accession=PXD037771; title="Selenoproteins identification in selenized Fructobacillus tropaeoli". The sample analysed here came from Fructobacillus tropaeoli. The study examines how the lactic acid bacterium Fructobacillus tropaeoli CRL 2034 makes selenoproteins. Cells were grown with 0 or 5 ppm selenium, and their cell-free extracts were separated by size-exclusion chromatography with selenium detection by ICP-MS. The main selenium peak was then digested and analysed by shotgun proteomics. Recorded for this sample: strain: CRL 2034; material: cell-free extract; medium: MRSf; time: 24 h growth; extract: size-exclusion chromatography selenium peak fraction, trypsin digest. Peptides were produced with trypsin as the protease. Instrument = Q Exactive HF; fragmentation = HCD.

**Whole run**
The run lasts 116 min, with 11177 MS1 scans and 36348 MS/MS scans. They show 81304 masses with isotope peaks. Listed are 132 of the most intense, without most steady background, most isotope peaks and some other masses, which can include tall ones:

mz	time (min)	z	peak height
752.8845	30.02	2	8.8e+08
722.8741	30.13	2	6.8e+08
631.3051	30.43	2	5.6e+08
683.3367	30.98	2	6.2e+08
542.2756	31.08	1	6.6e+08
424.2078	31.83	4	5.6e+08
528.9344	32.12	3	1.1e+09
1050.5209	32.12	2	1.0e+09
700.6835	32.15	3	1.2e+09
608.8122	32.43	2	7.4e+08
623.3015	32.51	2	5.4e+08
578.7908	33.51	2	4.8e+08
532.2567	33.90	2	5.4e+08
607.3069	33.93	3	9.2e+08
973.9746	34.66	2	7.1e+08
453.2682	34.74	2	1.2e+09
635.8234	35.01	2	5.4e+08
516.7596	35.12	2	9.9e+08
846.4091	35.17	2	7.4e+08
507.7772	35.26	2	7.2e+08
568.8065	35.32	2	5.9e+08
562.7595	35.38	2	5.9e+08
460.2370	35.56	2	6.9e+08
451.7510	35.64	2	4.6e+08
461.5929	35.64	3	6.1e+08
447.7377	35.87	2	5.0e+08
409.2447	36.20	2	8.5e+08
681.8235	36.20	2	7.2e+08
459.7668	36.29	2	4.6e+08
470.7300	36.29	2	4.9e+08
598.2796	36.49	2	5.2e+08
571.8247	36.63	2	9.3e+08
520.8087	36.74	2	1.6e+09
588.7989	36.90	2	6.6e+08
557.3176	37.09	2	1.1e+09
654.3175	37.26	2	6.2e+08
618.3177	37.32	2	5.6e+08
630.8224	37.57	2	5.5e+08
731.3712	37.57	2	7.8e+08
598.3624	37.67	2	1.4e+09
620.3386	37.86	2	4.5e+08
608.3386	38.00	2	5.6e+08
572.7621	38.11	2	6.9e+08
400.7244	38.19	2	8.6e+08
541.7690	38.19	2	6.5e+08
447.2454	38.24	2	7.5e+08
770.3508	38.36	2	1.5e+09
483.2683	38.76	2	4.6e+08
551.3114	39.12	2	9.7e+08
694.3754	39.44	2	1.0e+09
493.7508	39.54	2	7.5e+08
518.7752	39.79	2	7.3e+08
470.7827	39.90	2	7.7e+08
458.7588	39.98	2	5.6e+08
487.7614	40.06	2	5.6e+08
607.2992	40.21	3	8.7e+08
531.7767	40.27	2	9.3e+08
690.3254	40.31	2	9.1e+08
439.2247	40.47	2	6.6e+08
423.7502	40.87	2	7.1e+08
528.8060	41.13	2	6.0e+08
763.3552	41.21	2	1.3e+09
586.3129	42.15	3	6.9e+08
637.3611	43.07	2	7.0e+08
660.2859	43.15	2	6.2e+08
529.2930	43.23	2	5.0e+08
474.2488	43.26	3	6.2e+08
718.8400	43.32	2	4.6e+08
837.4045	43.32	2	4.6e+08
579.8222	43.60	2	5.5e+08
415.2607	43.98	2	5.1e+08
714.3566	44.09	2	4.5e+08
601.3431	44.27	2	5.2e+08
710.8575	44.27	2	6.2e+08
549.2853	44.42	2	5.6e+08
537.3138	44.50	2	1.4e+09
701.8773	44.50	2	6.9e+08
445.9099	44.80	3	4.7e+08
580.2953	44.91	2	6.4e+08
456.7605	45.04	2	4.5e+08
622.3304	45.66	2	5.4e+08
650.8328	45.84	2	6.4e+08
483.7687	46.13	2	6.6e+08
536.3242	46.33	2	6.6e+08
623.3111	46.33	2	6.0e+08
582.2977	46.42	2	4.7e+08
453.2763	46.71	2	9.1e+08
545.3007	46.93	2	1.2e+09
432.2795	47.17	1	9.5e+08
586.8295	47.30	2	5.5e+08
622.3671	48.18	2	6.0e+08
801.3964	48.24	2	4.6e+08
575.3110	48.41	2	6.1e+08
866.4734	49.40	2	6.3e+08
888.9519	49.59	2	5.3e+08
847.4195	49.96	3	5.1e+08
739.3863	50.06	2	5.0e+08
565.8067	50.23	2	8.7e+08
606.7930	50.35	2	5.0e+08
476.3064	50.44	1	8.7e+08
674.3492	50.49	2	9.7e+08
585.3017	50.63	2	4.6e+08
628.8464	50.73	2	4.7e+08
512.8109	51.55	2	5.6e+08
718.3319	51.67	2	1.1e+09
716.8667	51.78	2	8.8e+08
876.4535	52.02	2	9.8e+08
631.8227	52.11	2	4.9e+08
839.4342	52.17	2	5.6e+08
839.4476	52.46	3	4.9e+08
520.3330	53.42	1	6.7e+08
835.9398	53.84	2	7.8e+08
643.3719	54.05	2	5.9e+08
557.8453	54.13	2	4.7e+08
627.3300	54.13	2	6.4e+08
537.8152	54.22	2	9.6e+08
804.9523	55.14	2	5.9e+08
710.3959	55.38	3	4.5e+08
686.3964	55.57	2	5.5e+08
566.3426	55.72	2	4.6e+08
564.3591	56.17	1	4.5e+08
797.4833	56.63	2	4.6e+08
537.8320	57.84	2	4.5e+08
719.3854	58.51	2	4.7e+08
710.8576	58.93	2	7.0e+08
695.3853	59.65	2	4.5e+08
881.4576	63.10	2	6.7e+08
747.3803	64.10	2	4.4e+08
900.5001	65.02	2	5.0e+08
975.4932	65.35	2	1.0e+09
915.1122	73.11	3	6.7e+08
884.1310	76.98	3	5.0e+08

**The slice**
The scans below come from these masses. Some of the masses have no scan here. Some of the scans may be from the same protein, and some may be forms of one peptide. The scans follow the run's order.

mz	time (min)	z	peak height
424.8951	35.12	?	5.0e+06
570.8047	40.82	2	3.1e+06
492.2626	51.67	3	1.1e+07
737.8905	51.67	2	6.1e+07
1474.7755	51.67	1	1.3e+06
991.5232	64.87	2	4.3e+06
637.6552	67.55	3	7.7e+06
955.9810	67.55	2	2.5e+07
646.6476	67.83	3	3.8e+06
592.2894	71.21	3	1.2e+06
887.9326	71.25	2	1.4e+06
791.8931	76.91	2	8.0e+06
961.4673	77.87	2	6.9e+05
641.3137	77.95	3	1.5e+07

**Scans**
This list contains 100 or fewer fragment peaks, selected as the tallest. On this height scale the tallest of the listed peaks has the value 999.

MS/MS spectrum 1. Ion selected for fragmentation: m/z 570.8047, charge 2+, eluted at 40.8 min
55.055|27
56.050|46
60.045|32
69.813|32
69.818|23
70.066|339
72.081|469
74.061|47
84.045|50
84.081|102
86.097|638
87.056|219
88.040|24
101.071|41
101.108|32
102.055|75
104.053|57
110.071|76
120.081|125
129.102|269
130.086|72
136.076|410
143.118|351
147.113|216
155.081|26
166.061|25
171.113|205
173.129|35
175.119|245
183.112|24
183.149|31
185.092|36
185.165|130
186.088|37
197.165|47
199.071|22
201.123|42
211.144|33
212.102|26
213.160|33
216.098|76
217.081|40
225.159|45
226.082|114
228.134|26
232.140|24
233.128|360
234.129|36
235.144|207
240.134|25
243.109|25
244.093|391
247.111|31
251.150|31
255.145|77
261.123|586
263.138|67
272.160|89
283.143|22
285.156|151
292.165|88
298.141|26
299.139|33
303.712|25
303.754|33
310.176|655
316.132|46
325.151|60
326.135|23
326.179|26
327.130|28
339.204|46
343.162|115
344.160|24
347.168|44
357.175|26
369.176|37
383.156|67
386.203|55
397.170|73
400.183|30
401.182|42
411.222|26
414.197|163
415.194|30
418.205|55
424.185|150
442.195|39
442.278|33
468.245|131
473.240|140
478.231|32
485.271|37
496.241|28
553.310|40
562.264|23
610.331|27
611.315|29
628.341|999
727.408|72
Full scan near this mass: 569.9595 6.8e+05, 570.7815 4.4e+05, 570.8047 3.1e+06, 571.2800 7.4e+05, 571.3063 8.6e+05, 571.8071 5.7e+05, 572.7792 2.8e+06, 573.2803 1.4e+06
Ranking:
- GLNEVPLAGDR: 99%
Source protein: Translation initiation factor IF-2 (infB, A0ABM9MM95)
Annotated peaks: 175.119: y1, 347.168: y3, 418.205: y4, 628.341: y6, 727.408: y7, 171.113: b2, 285.156: b3, 414.197: b4, 401.182: y4-NH3, 611.315: y6-NH3, 397.170: b4-NH3, 496.241: b5-NH3, 143.118: a2, 386.203: a4, 244.093: int AGD, 325.151: int NEV-H2O, 339.204: int PLAG, 343.162: int NEV, 357.175: int LNE, 70.066: immonium P, 72.081: immonium V, 84.045: immonium E-H2O, 86.097: immonium L/I, 87.056: immonium N, 88.040: immonium D, 102.055: immonium E

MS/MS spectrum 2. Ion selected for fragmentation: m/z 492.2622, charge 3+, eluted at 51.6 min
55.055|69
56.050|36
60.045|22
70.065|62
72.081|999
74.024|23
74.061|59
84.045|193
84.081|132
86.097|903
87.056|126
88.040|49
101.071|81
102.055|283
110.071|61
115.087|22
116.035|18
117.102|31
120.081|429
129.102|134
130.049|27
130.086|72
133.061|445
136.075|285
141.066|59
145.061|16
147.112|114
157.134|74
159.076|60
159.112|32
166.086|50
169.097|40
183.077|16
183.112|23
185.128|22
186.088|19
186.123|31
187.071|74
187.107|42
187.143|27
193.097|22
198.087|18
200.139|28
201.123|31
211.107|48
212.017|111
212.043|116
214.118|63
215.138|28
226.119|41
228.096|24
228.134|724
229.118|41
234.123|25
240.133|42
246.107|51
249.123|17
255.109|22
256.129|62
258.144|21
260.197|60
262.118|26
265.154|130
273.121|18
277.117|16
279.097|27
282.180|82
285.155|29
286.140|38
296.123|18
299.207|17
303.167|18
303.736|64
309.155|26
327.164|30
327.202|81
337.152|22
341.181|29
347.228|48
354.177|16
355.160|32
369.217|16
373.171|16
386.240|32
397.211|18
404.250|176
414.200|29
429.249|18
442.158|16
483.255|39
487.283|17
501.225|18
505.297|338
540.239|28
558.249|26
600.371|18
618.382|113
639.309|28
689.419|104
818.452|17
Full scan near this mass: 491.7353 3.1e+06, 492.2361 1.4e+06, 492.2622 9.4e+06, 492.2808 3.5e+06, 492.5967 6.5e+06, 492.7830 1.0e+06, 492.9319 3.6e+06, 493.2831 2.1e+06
Ranking:
- ADVQGSVEALTGSLK: 99%
Source protein: Translation initiation factor IF-2 (infB, A0ABM9MM95)
Annotated peaks: 147.112: y1, 74.061: y1^2+, 260.197: y2, 347.228: y3, 404.250: y4, 505.297: y5, 618.382: y6, 689.419: y7, 187.071: b2, 286.140: b3, 414.200: b4, 558.249: b6, 129.102: y1-H2O, 130.086: y1-NH3, 386.240: y4-H2O, 487.283: y5-H2O, 600.371: y6-H2O, 540.239: b6-H2O, 639.309: b7-H2O, 159.076: a2, 258.144: a3, 228.096: int TGS-H2O, 246.107: int TGS, 255.109: int QGS-H2O, 273.121: int QGS, 285.155: int VQG, 373.171: int GSVE, 60.045: immonium S, 72.081: immonium V, 84.045: immonium E-H2O, 84.081: immonium K-NH3, 86.097: immonium L/I, 88.040: immonium D, 101.071: immonium Q, 102.055: immonium E

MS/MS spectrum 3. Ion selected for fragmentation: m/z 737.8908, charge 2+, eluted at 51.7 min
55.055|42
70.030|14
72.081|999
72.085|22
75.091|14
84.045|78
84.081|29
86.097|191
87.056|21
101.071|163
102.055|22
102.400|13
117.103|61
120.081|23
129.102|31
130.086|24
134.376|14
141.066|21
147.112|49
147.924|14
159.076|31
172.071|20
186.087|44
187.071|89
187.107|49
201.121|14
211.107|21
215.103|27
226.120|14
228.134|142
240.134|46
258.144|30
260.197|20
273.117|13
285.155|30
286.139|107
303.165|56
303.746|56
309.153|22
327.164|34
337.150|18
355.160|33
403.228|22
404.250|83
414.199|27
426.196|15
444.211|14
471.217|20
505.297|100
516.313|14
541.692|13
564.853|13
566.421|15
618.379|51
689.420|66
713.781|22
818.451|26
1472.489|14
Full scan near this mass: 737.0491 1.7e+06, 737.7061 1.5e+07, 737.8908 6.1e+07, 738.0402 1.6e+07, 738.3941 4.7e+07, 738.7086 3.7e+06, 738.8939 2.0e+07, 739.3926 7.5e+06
Same neutral mass as scan 2, at another charge and at about the same time. Recurring here: that scan's b3, b4, y1, y2, y4, y5, y6 and y7.
Ranking:
- ADVQGSVEALTGSLK: 99%
Source protein: Translation initiation factor IF-2 (infB, A0ABM9MM95)
Annotated peaks: 147.112: y1, 260.197: y2, 404.250: y4, 505.297: y5, 618.379: y6, 689.420: y7, 818.451: y8, 187.071: b2, 286.139: b3, 414.199: b4, 471.217: b5, 129.102: y1-H2O, 130.086: y1-NH3, 159.076: a2, 258.144: a3, 186.087: int QG, 187.107: int SV, 215.103: int DV, 228.134: int VQ, 273.117: int QGS, 285.155: int VQG, 72.081: immonium V, 84.045: immonium E-H2O, 84.081: immonium K-NH3, 86.097: immonium L/I, 101.071: immonium Q, 102.055: immonium E

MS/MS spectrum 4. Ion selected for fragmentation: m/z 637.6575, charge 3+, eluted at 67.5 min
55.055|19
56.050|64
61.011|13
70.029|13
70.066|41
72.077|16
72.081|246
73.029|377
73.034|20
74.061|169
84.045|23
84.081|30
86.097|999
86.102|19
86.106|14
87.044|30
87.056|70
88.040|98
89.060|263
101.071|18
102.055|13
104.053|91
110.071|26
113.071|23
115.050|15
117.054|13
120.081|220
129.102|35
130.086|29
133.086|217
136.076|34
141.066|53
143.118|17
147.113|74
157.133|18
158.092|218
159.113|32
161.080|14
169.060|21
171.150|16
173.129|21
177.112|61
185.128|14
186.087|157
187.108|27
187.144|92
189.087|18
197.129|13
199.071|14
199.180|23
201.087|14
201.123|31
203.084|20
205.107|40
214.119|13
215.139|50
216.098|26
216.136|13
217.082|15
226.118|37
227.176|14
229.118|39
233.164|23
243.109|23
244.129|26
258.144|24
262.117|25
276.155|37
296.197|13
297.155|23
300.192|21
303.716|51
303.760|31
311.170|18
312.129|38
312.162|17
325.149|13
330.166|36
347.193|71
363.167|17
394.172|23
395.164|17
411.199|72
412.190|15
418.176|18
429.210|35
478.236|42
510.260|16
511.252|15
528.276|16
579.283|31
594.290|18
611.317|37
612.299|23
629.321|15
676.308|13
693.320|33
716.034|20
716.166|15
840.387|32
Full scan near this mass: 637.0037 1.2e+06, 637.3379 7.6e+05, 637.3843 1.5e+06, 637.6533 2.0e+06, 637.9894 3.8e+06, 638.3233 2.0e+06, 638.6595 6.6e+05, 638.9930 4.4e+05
Ranking:
- NAGSVVTLDTLFNTMAEK: 99%
Source protein: Translation initiation factor IF-2 (infB, A0ABM9MM95)
Annotated peaks: 147.113: y1, 74.061: y1^2+, 276.155: y2, 347.193: y3, 478.236: y4, 579.283: y5, 693.320: y6, 840.387: y7, 186.087: b2, 243.109: b3, 429.210: b5, 528.276: b6, 629.321: b7, 129.102: y1-H2O, 130.086: y1-NH3, 258.144: y2-H2O, 330.166: y3-NH3, 676.308: y6-NH3, 169.060: b2-NH3, 312.129: b4-H2O, 411.199: b5-H2O, 412.190: b5-NH3, 510.260: b6-H2O, 511.252: b6-NH3, 611.317: b7-H2O, 612.299: b7-NH3, 87.056: a1, 158.092: a2, 159.113: int SV-CO, 173.129: int VT-CO, 187.108: int SV, 187.144: int TL-CO, 189.087: int DT-CO, 197.129: int TL-H2O, 199.071: int DT-H2O, 201.087: int AE, 201.123: int VT, 203.084: int MA, 215.139: int TL, 216.098: int NT, 217.082: int DT, 226.118: int GSV-H2O, 229.118: int LD, 244.129: int GSV, 262.117: int FN, 300.192: int VVT, 363.167: int FNT, 418.176: int NTMA, 72.081: immonium V, 84.045: immonium E-H2O, 84.081: immonium K-NH3, 86.097: immonium L/I, 88.040: immonium D, 102.055: immonium E, 104.053: immonium M, 120.081: immonium F

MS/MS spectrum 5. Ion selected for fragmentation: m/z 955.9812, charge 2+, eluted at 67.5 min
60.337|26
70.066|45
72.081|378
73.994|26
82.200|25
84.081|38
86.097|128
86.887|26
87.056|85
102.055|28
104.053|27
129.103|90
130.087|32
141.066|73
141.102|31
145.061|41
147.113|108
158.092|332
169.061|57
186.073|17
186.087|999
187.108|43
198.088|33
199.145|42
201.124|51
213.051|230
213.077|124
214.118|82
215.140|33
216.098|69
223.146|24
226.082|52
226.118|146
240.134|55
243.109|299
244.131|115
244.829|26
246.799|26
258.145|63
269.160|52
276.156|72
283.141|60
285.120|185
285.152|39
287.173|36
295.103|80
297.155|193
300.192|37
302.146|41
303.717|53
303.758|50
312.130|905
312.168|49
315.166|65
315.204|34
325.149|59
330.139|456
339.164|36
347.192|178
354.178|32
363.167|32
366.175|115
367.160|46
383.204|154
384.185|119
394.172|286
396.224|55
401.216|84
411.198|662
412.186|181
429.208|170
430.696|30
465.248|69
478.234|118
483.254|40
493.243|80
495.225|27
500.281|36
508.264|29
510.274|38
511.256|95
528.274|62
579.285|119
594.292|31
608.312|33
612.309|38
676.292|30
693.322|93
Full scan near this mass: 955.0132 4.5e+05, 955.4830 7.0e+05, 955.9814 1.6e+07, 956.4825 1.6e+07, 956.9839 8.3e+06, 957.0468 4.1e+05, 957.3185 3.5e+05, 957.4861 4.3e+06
Same neutral mass as scan 4, at another charge and at about the same time. The peaks in common include that scan's b5, b6, y1, y2, y3, y4, y5 and y6.
Ranking:
- NAGSVVTLDTLFNTMAEK: 99%
Source protein: Translation initiation factor IF-2 (infB, A0ABM9MM95)
Annotated peaks: 147.113: y1, 276.156: y2, 347.192: y3, 478.234: y4, 579.285: y5, 693.322: y6, 186.087: b2, 243.109: b3, 330.139: b4, 429.208: b5, 528.274: b6, 129.103: y1-H2O, 130.087: y1-NH3, 258.145: y2-H2O, 676.292: y6-NH3, 169.061: b2-NH3, 226.082: b3-NH3, 312.130: b4-H2O, 411.198: b5-H2O, 412.186: b5-NH3, 510.274: b6-H2O, 511.256: b6-NH3, 87.056: a1, 158.092: a2, 302.146: a4, 401.216: a5, 500.281: a6, 145.061: int GS, 187.108: int SV, 198.088: int NT-H2O, 199.145: int VV, 201.124: int VT, 215.140: int TL, 216.098: int NT, 226.118: int GSV-H2O, 244.131: int GSV, 300.192: int VVT, 315.166: int AGSV, 363.167: int FNT, 72.081: immonium V, 84.081: immonium K-NH3, 86.097: immonium L/I, 102.055: immonium E, 104.053: immonium M

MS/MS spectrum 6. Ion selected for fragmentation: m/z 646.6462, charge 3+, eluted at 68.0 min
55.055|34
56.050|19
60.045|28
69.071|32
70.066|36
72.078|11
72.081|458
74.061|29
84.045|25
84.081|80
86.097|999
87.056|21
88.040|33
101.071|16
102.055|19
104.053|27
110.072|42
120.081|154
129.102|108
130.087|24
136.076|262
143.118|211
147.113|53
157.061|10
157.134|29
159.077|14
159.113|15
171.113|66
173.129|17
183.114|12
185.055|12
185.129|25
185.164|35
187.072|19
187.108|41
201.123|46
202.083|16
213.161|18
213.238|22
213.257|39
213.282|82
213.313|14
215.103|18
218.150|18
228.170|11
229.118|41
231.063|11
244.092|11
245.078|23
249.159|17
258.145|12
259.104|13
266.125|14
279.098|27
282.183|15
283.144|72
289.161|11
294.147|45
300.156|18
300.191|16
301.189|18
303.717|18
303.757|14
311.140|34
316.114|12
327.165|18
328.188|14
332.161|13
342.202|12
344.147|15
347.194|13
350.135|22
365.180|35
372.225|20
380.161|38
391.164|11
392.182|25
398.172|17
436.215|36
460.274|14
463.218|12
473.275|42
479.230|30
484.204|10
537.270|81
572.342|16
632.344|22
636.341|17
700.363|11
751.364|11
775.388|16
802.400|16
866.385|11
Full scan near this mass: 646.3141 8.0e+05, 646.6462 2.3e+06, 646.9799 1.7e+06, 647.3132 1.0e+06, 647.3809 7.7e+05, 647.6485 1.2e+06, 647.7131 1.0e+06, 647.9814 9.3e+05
Ranking:
- FYSVIYDAIDDVTAAM[Oxidation]K: 99%
Source protein: Translation initiation factor IF-2 (infB, A0ABM9MM95)
Annotated peaks: 147.113: y1, 74.061: y1^2+, 294.147: y2, 365.180: y3, 436.215: y4, 537.270: y5, 636.341: y6, 751.364: y7, 866.385: y8, 311.140: b2, 398.172: b3, 129.102: y1-H2O, 130.087: y1-NH3, 301.189: y3-CH4SO, 372.225: y4-CH4SO, 473.275: y5-CH4SO, 572.342: y6-CH4SO, 802.400: y8-CH4SO, 380.161: b3-H2O, 479.230: b4-H2O, 283.144: a2, 157.134: int AI-CO, 159.077: int DA-CO, 159.113: int SV-CO, 173.129: int VT-CO, 183.114: int VT-H2O, 185.129: int AI, 185.164: int VI-CO, 187.072: int DA, 187.108: int SV, 201.123: int VT, 213.161: int VI, 215.103: int DV, 229.118: int ID, 231.063: int DD, 279.098: int YD, 282.183: int SVI-H2O, 300.156: int DAI, 300.191: int SVI, 344.147: int IDD, 350.135: int YDA, 391.164: int TAAM[Oxidation], 392.182: int IYD, 463.218: int IYDA, 60.045: immonium S, 72.081: immonium V, 84.081: immonium K-NH3, 86.097: immonium L/I, 88.040: immonium D, 104.053: immonium M, 120.081: immonium F, 136.076: immonium Y

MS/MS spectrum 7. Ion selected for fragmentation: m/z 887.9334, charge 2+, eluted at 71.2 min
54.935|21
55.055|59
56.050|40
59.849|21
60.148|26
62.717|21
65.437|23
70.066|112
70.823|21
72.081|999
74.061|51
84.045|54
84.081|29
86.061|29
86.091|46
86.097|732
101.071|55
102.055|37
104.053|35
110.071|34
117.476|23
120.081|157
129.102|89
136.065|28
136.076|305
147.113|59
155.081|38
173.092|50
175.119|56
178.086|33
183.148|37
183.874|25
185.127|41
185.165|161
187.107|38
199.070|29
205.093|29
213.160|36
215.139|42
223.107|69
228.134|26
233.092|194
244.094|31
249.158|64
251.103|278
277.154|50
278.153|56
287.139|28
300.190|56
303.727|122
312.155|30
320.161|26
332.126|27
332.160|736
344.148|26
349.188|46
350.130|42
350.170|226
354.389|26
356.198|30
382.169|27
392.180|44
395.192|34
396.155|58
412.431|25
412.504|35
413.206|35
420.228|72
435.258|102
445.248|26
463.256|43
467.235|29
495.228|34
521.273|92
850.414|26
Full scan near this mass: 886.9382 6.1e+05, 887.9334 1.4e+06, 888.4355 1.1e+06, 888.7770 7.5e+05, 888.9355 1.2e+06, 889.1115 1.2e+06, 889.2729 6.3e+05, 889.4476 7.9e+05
Ranking:
- YSVIYDAIDDVTAAMK: 99%
Source protein: Translation initiation factor IF-2 (infB, A0ABM9MM95)
Annotated peaks: 147.113: y1, 278.153: y2, 349.188: y3, 420.228: y4, 521.273: y5, 251.103: b2, 350.170: b3, 463.256: b4, 129.102: y1-H2O, 233.092: b2-H2O, 332.160: b3-H2O, 445.248: b4-H2O, 223.107: a2, 435.258: a4, 155.081: int TA-H2O, 173.092: int TA, 185.127: int AI, 185.165: int VI-CO, 187.107: int SV, 213.160: int VI, 249.158: int IY-CO, 277.154: int IY, 300.190: int SVI, 392.180: int IYD, 72.081: immonium V, 74.061: immonium T, 84.081: immonium K-NH3, 86.097: immonium L/I, 104.053: immonium M, 136.076: immonium Y

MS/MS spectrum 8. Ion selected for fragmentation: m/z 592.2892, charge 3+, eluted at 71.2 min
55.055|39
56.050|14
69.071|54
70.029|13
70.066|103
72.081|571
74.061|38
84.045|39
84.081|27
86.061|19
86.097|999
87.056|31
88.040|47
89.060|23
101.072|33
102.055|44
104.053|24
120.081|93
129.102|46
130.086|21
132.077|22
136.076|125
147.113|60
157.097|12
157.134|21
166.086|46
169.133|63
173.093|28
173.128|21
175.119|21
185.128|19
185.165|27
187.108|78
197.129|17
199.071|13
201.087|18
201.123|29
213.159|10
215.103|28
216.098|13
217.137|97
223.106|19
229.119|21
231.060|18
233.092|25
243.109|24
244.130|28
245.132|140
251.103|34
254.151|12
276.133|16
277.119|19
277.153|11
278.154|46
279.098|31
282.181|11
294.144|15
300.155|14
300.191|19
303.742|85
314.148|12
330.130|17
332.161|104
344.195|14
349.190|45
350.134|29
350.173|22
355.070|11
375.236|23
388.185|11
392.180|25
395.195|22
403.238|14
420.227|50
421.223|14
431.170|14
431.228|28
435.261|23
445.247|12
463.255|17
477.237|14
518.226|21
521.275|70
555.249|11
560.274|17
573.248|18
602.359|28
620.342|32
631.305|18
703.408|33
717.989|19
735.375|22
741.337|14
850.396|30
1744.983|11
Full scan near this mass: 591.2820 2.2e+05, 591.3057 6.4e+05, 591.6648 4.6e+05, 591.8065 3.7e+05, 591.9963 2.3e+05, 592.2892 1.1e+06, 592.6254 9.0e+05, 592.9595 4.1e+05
Same neutral mass as scan 7, at another charge and at about the same time. Recurring here: scan 7's b2, b3, b4, y1, y2, y3, y4 and y5.
Ranking:
- YSVIYDAIDDVTAAMK: 99%
Source protein: Translation initiation factor IF-2 (infB, A0ABM9MM95)
Annotated peaks: 147.113: y1, 74.061: y1^2+, 278.154: y2, 349.190: y3, 420.227: y4, 521.275: y5, 620.342: y6, 735.375: y7, 850.396: y8, 251.103: b2, 350.173: b3, 463.255: b4, 741.337: b6, 129.102: y1-H2O, 130.086: y1-NH3, 233.092: b2-H2O, 332.161: b3-H2O, 445.247: b4-H2O, 223.106: a2, 435.261: a4, 157.134: int AI-CO, 173.093: int TA, 173.128: int VT-CO, 185.128: int AI, 185.165: int VI-CO, 187.108: int SV, 201.123: int VT, 213.159: int VI, 215.103: int DV, 229.119: int ID, 231.060: int DD, 244.130: int TAA, 277.153: int IY, 279.098: int YD, 282.181: int SVI-H2O, 300.155: int DAI, 300.191: int SVI, 330.130: int DDV, 350.134: int YDA, 392.180: int IYD, 72.081: immonium V, 84.081: immonium K-NH3, 86.097: immonium L/I, 88.040: immonium D, 104.053: immonium M, 136.076: immonium Y

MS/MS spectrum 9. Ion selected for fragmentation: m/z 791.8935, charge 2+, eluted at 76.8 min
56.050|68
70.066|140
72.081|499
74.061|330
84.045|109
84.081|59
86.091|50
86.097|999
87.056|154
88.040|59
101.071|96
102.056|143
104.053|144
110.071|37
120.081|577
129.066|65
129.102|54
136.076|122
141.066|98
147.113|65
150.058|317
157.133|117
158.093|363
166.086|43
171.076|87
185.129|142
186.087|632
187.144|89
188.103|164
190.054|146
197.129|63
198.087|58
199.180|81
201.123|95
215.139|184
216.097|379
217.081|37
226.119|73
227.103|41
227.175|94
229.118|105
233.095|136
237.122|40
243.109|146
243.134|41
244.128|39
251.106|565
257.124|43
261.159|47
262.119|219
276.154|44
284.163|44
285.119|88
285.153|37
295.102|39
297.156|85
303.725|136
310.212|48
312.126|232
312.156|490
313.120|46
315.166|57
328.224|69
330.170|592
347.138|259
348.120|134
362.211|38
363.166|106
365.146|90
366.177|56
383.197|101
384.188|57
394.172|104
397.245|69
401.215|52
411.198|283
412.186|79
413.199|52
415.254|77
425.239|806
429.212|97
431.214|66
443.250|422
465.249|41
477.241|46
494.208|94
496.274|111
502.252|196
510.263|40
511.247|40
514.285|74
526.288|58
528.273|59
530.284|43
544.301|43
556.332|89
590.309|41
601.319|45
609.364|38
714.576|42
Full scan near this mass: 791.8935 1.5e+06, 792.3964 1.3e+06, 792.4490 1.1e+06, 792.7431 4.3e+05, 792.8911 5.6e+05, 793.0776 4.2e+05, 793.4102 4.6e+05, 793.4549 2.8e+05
Against scan 5, the neutral mass is about 328.18 Da lighter. Shared peaks include scan 5's b2, b3, b5 and b6. Shifted by that mass: that scan's y4 to 150.058 (y1 here), y5 to 251.106 (y2 here), y6 to 365.146 (y3 here).
Ranking:
- NAGSVVTLDTLFNTM: 99%
Source protein: Translation initiation factor IF-2 (infB, A0ABM9MM95)
Annotated peaks: 150.058: y1, 251.106: y2, 365.146: y3, 186.087: b2, 243.109: b3, 429.212: b5, 528.273: b6, 233.095: y2-H2O, 347.138: y3-H2O, 348.120: y3-NH3, 494.208: y4-H2O, 411.198: b5-H2O, 412.186: b5-NH3, 510.263: b6-H2O, 511.247: b6-NH3, 87.056: a1, 158.093: a2, 401.215: a5, 101.071: int AG-CO, 129.066: int AG, 187.144: int TL-CO, 188.103: int NT-CO, 197.129: int TL-H2O, 198.087: int NT-H2O, 201.123: int VT, 215.139: int TL, 216.097: int NT, 217.081: int DT, 226.119: int GSV-H2O, 229.118: int LD, 244.128: int GSV, 261.159: int LF, 262.119: int FN, 315.166: int AGSV, 363.166: int FNT, 431.214: int TLDT, 443.250: int LDTL, 72.081: immonium V, 74.061: immonium T, 86.097: immonium L/I, 88.040: immonium D, 104.053: immonium M, 120.081: immonium F

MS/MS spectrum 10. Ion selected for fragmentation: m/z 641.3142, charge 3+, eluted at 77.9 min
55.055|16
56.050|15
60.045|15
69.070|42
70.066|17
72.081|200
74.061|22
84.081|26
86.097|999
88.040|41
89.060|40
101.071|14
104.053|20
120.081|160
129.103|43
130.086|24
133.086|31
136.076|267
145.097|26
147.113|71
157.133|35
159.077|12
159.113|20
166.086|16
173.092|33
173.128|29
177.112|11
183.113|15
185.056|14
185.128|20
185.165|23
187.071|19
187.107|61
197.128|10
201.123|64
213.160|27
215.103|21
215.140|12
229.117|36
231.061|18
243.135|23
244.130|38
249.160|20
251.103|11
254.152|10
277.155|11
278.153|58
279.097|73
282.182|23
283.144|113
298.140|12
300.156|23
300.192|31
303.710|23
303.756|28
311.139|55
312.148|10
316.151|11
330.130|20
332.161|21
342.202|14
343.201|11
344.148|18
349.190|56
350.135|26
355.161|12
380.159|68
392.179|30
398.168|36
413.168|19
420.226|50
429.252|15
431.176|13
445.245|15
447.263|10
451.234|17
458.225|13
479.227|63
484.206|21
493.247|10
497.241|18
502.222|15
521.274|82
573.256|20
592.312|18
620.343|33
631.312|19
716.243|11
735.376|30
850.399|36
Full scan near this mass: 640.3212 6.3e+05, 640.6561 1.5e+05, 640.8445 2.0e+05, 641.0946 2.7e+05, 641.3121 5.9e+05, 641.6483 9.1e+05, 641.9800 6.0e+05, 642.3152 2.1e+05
Compared with scan 6, the neutral mass is about 16.00 Da lighter. Recurring here: scan 6's b2, b3, y1 and y1^2+. Shifted by that mass: that scan's y2 to 278.153, y3 to 349.190, y4 to 420.226, y5 to 521.274, y6 to 620.343.
Ranking:
- FYSVIYDAIDDVTAAMK: 99%
Source protein: Translation initiation factor IF-2 (infB, A0ABM9MM95)
Annotated peaks: 147.113: y1, 74.061: y1^2+, 278.153: y2, 349.190: y3, 420.226: y4, 521.274: y5, 620.343: y6, 735.376: y7, 850.399: y8, 311.139: b2, 398.168: b3, 497.241: b4, 129.103: y1-H2O, 130.086: y1-NH3, 332.161: y3-NH3, 380.159: b3-H2O, 479.227: b4-H2O, 592.312: b5-H2O, 283.144: a2, 145.097: int TA-CO, 157.133: int AI-CO, 159.077: int DA-CO, 159.113: int SV-CO, 173.092: int TA, 173.128: int VT-CO, 183.113: int VT-H2O, 185.128: int AI, 185.165: int VI-CO, 187.071: int DA, 187.107: int SV, 201.123: int VT, 213.160: int VI, 215.103: int DV, 229.117: int ID, 231.061: int DD, 244.130: int TAA, 249.160: int IY-CO, 251.103: int YS, 277.155: int IY, 279.097: int YD, 282.182: int SVI-H2O, 298.140: int DVT-H2O, 300.156: int DAI, 300.192: int SVI, 316.151: int DVT, 330.130: int DDV, 350.135: int YDA, 392.179: int IYD, 431.176: int DDVT, 60.045: immonium S, 72.081: immonium V, 84.081: immonium K-NH3, 86.097: immonium L/I, 88.040: immonium D, 104.053: immonium M, 120.081: immonium F, 136.076: immonium Y

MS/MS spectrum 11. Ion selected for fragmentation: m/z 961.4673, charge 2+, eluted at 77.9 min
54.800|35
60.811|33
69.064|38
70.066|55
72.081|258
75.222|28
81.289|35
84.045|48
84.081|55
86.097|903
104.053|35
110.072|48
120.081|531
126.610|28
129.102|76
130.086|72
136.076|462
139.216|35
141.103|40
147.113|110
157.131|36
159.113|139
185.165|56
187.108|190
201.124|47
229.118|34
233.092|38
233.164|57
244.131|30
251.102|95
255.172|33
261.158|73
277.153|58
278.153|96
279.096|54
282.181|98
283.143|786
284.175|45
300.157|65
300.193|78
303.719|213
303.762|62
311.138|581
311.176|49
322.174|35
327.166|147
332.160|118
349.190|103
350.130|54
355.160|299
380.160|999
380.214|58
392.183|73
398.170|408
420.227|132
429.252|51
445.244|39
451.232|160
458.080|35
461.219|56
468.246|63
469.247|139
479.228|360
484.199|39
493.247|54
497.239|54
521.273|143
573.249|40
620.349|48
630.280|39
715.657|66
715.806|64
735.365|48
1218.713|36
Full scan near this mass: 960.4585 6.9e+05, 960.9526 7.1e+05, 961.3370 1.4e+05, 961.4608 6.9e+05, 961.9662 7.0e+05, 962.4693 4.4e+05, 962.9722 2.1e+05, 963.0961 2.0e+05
Same neutral mass as scan 10, in a different charge state and at about the same time. Shared peaks include scan 10's b3, b4, y1, y2, y3, y4, y5 and y7.
Ranking:
- FYSVIYDAIDDVTAAMK: 99%
Source protein: Translation initiation factor IF-2 (infB, A0ABM9MM95)
Annotated peaks: 147.113: y1, 278.153: y2, 349.190: y3, 420.227: y4, 521.273: y5, 735.365: y7, 311.138: b2, 398.170: b3, 497.239: b4, 129.102: y1-H2O, 130.086: y1-NH3, 332.160: y3-NH3, 380.160: b3-H2O, 479.228: b4-H2O, 283.143: a2, 469.247: a4, 159.113: int SV-CO, 187.108: int SV, 201.124: int VT, 229.118: int ID, 233.092: int YS-H2O, 244.131: int TAA, 251.102: int YS, 277.153: int IY, 279.096: int YD, 282.181: int SVI-H2O, 300.157: int DAI, 300.193: int SVI, 392.183: int IYD, 72.081: immonium V, 84.081: immonium K-NH3, 86.097: immonium L/I, 104.053: immonium M, 120.081: immonium F, 136.076: immonium Y

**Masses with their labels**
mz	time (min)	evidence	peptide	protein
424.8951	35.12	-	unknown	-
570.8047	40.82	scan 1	GLNEVPLAGDR	infB
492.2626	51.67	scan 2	ADVQGSVEALTGSLK	infB
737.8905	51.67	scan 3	ADVQGSVEALTGSLK	infB
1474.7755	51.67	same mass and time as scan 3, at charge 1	ADVQGSVEALTGSLK	infB
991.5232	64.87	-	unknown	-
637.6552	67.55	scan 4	NAGSVVTLDTLFNTMAEK	infB
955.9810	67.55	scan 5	NAGSVVTLDTLFNTMAEK	infB
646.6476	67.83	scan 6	FYSVIYDAIDDVTAAM[Oxidation]K	infB
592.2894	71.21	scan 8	YSVIYDAIDDVTAAMK	infB
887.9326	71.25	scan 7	YSVIYDAIDDVTAAMK	infB
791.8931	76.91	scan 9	NAGSVVTLDTLFNTM	infB
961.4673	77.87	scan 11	FYSVIYDAIDDVTAAMK	infB
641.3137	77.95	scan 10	FYSVIYDAIDDVTAAMK	infB

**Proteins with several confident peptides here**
- Scans 1, 2, 3, 4, 5, 6, 7, 8, 9, 10 and 11: 6 peptides of Translation initiation factor IF-2 (infB, A0ABM9MM95). These scans cover residues 563-573, 600-617, 628-642 and 700-716 of its 821 residues.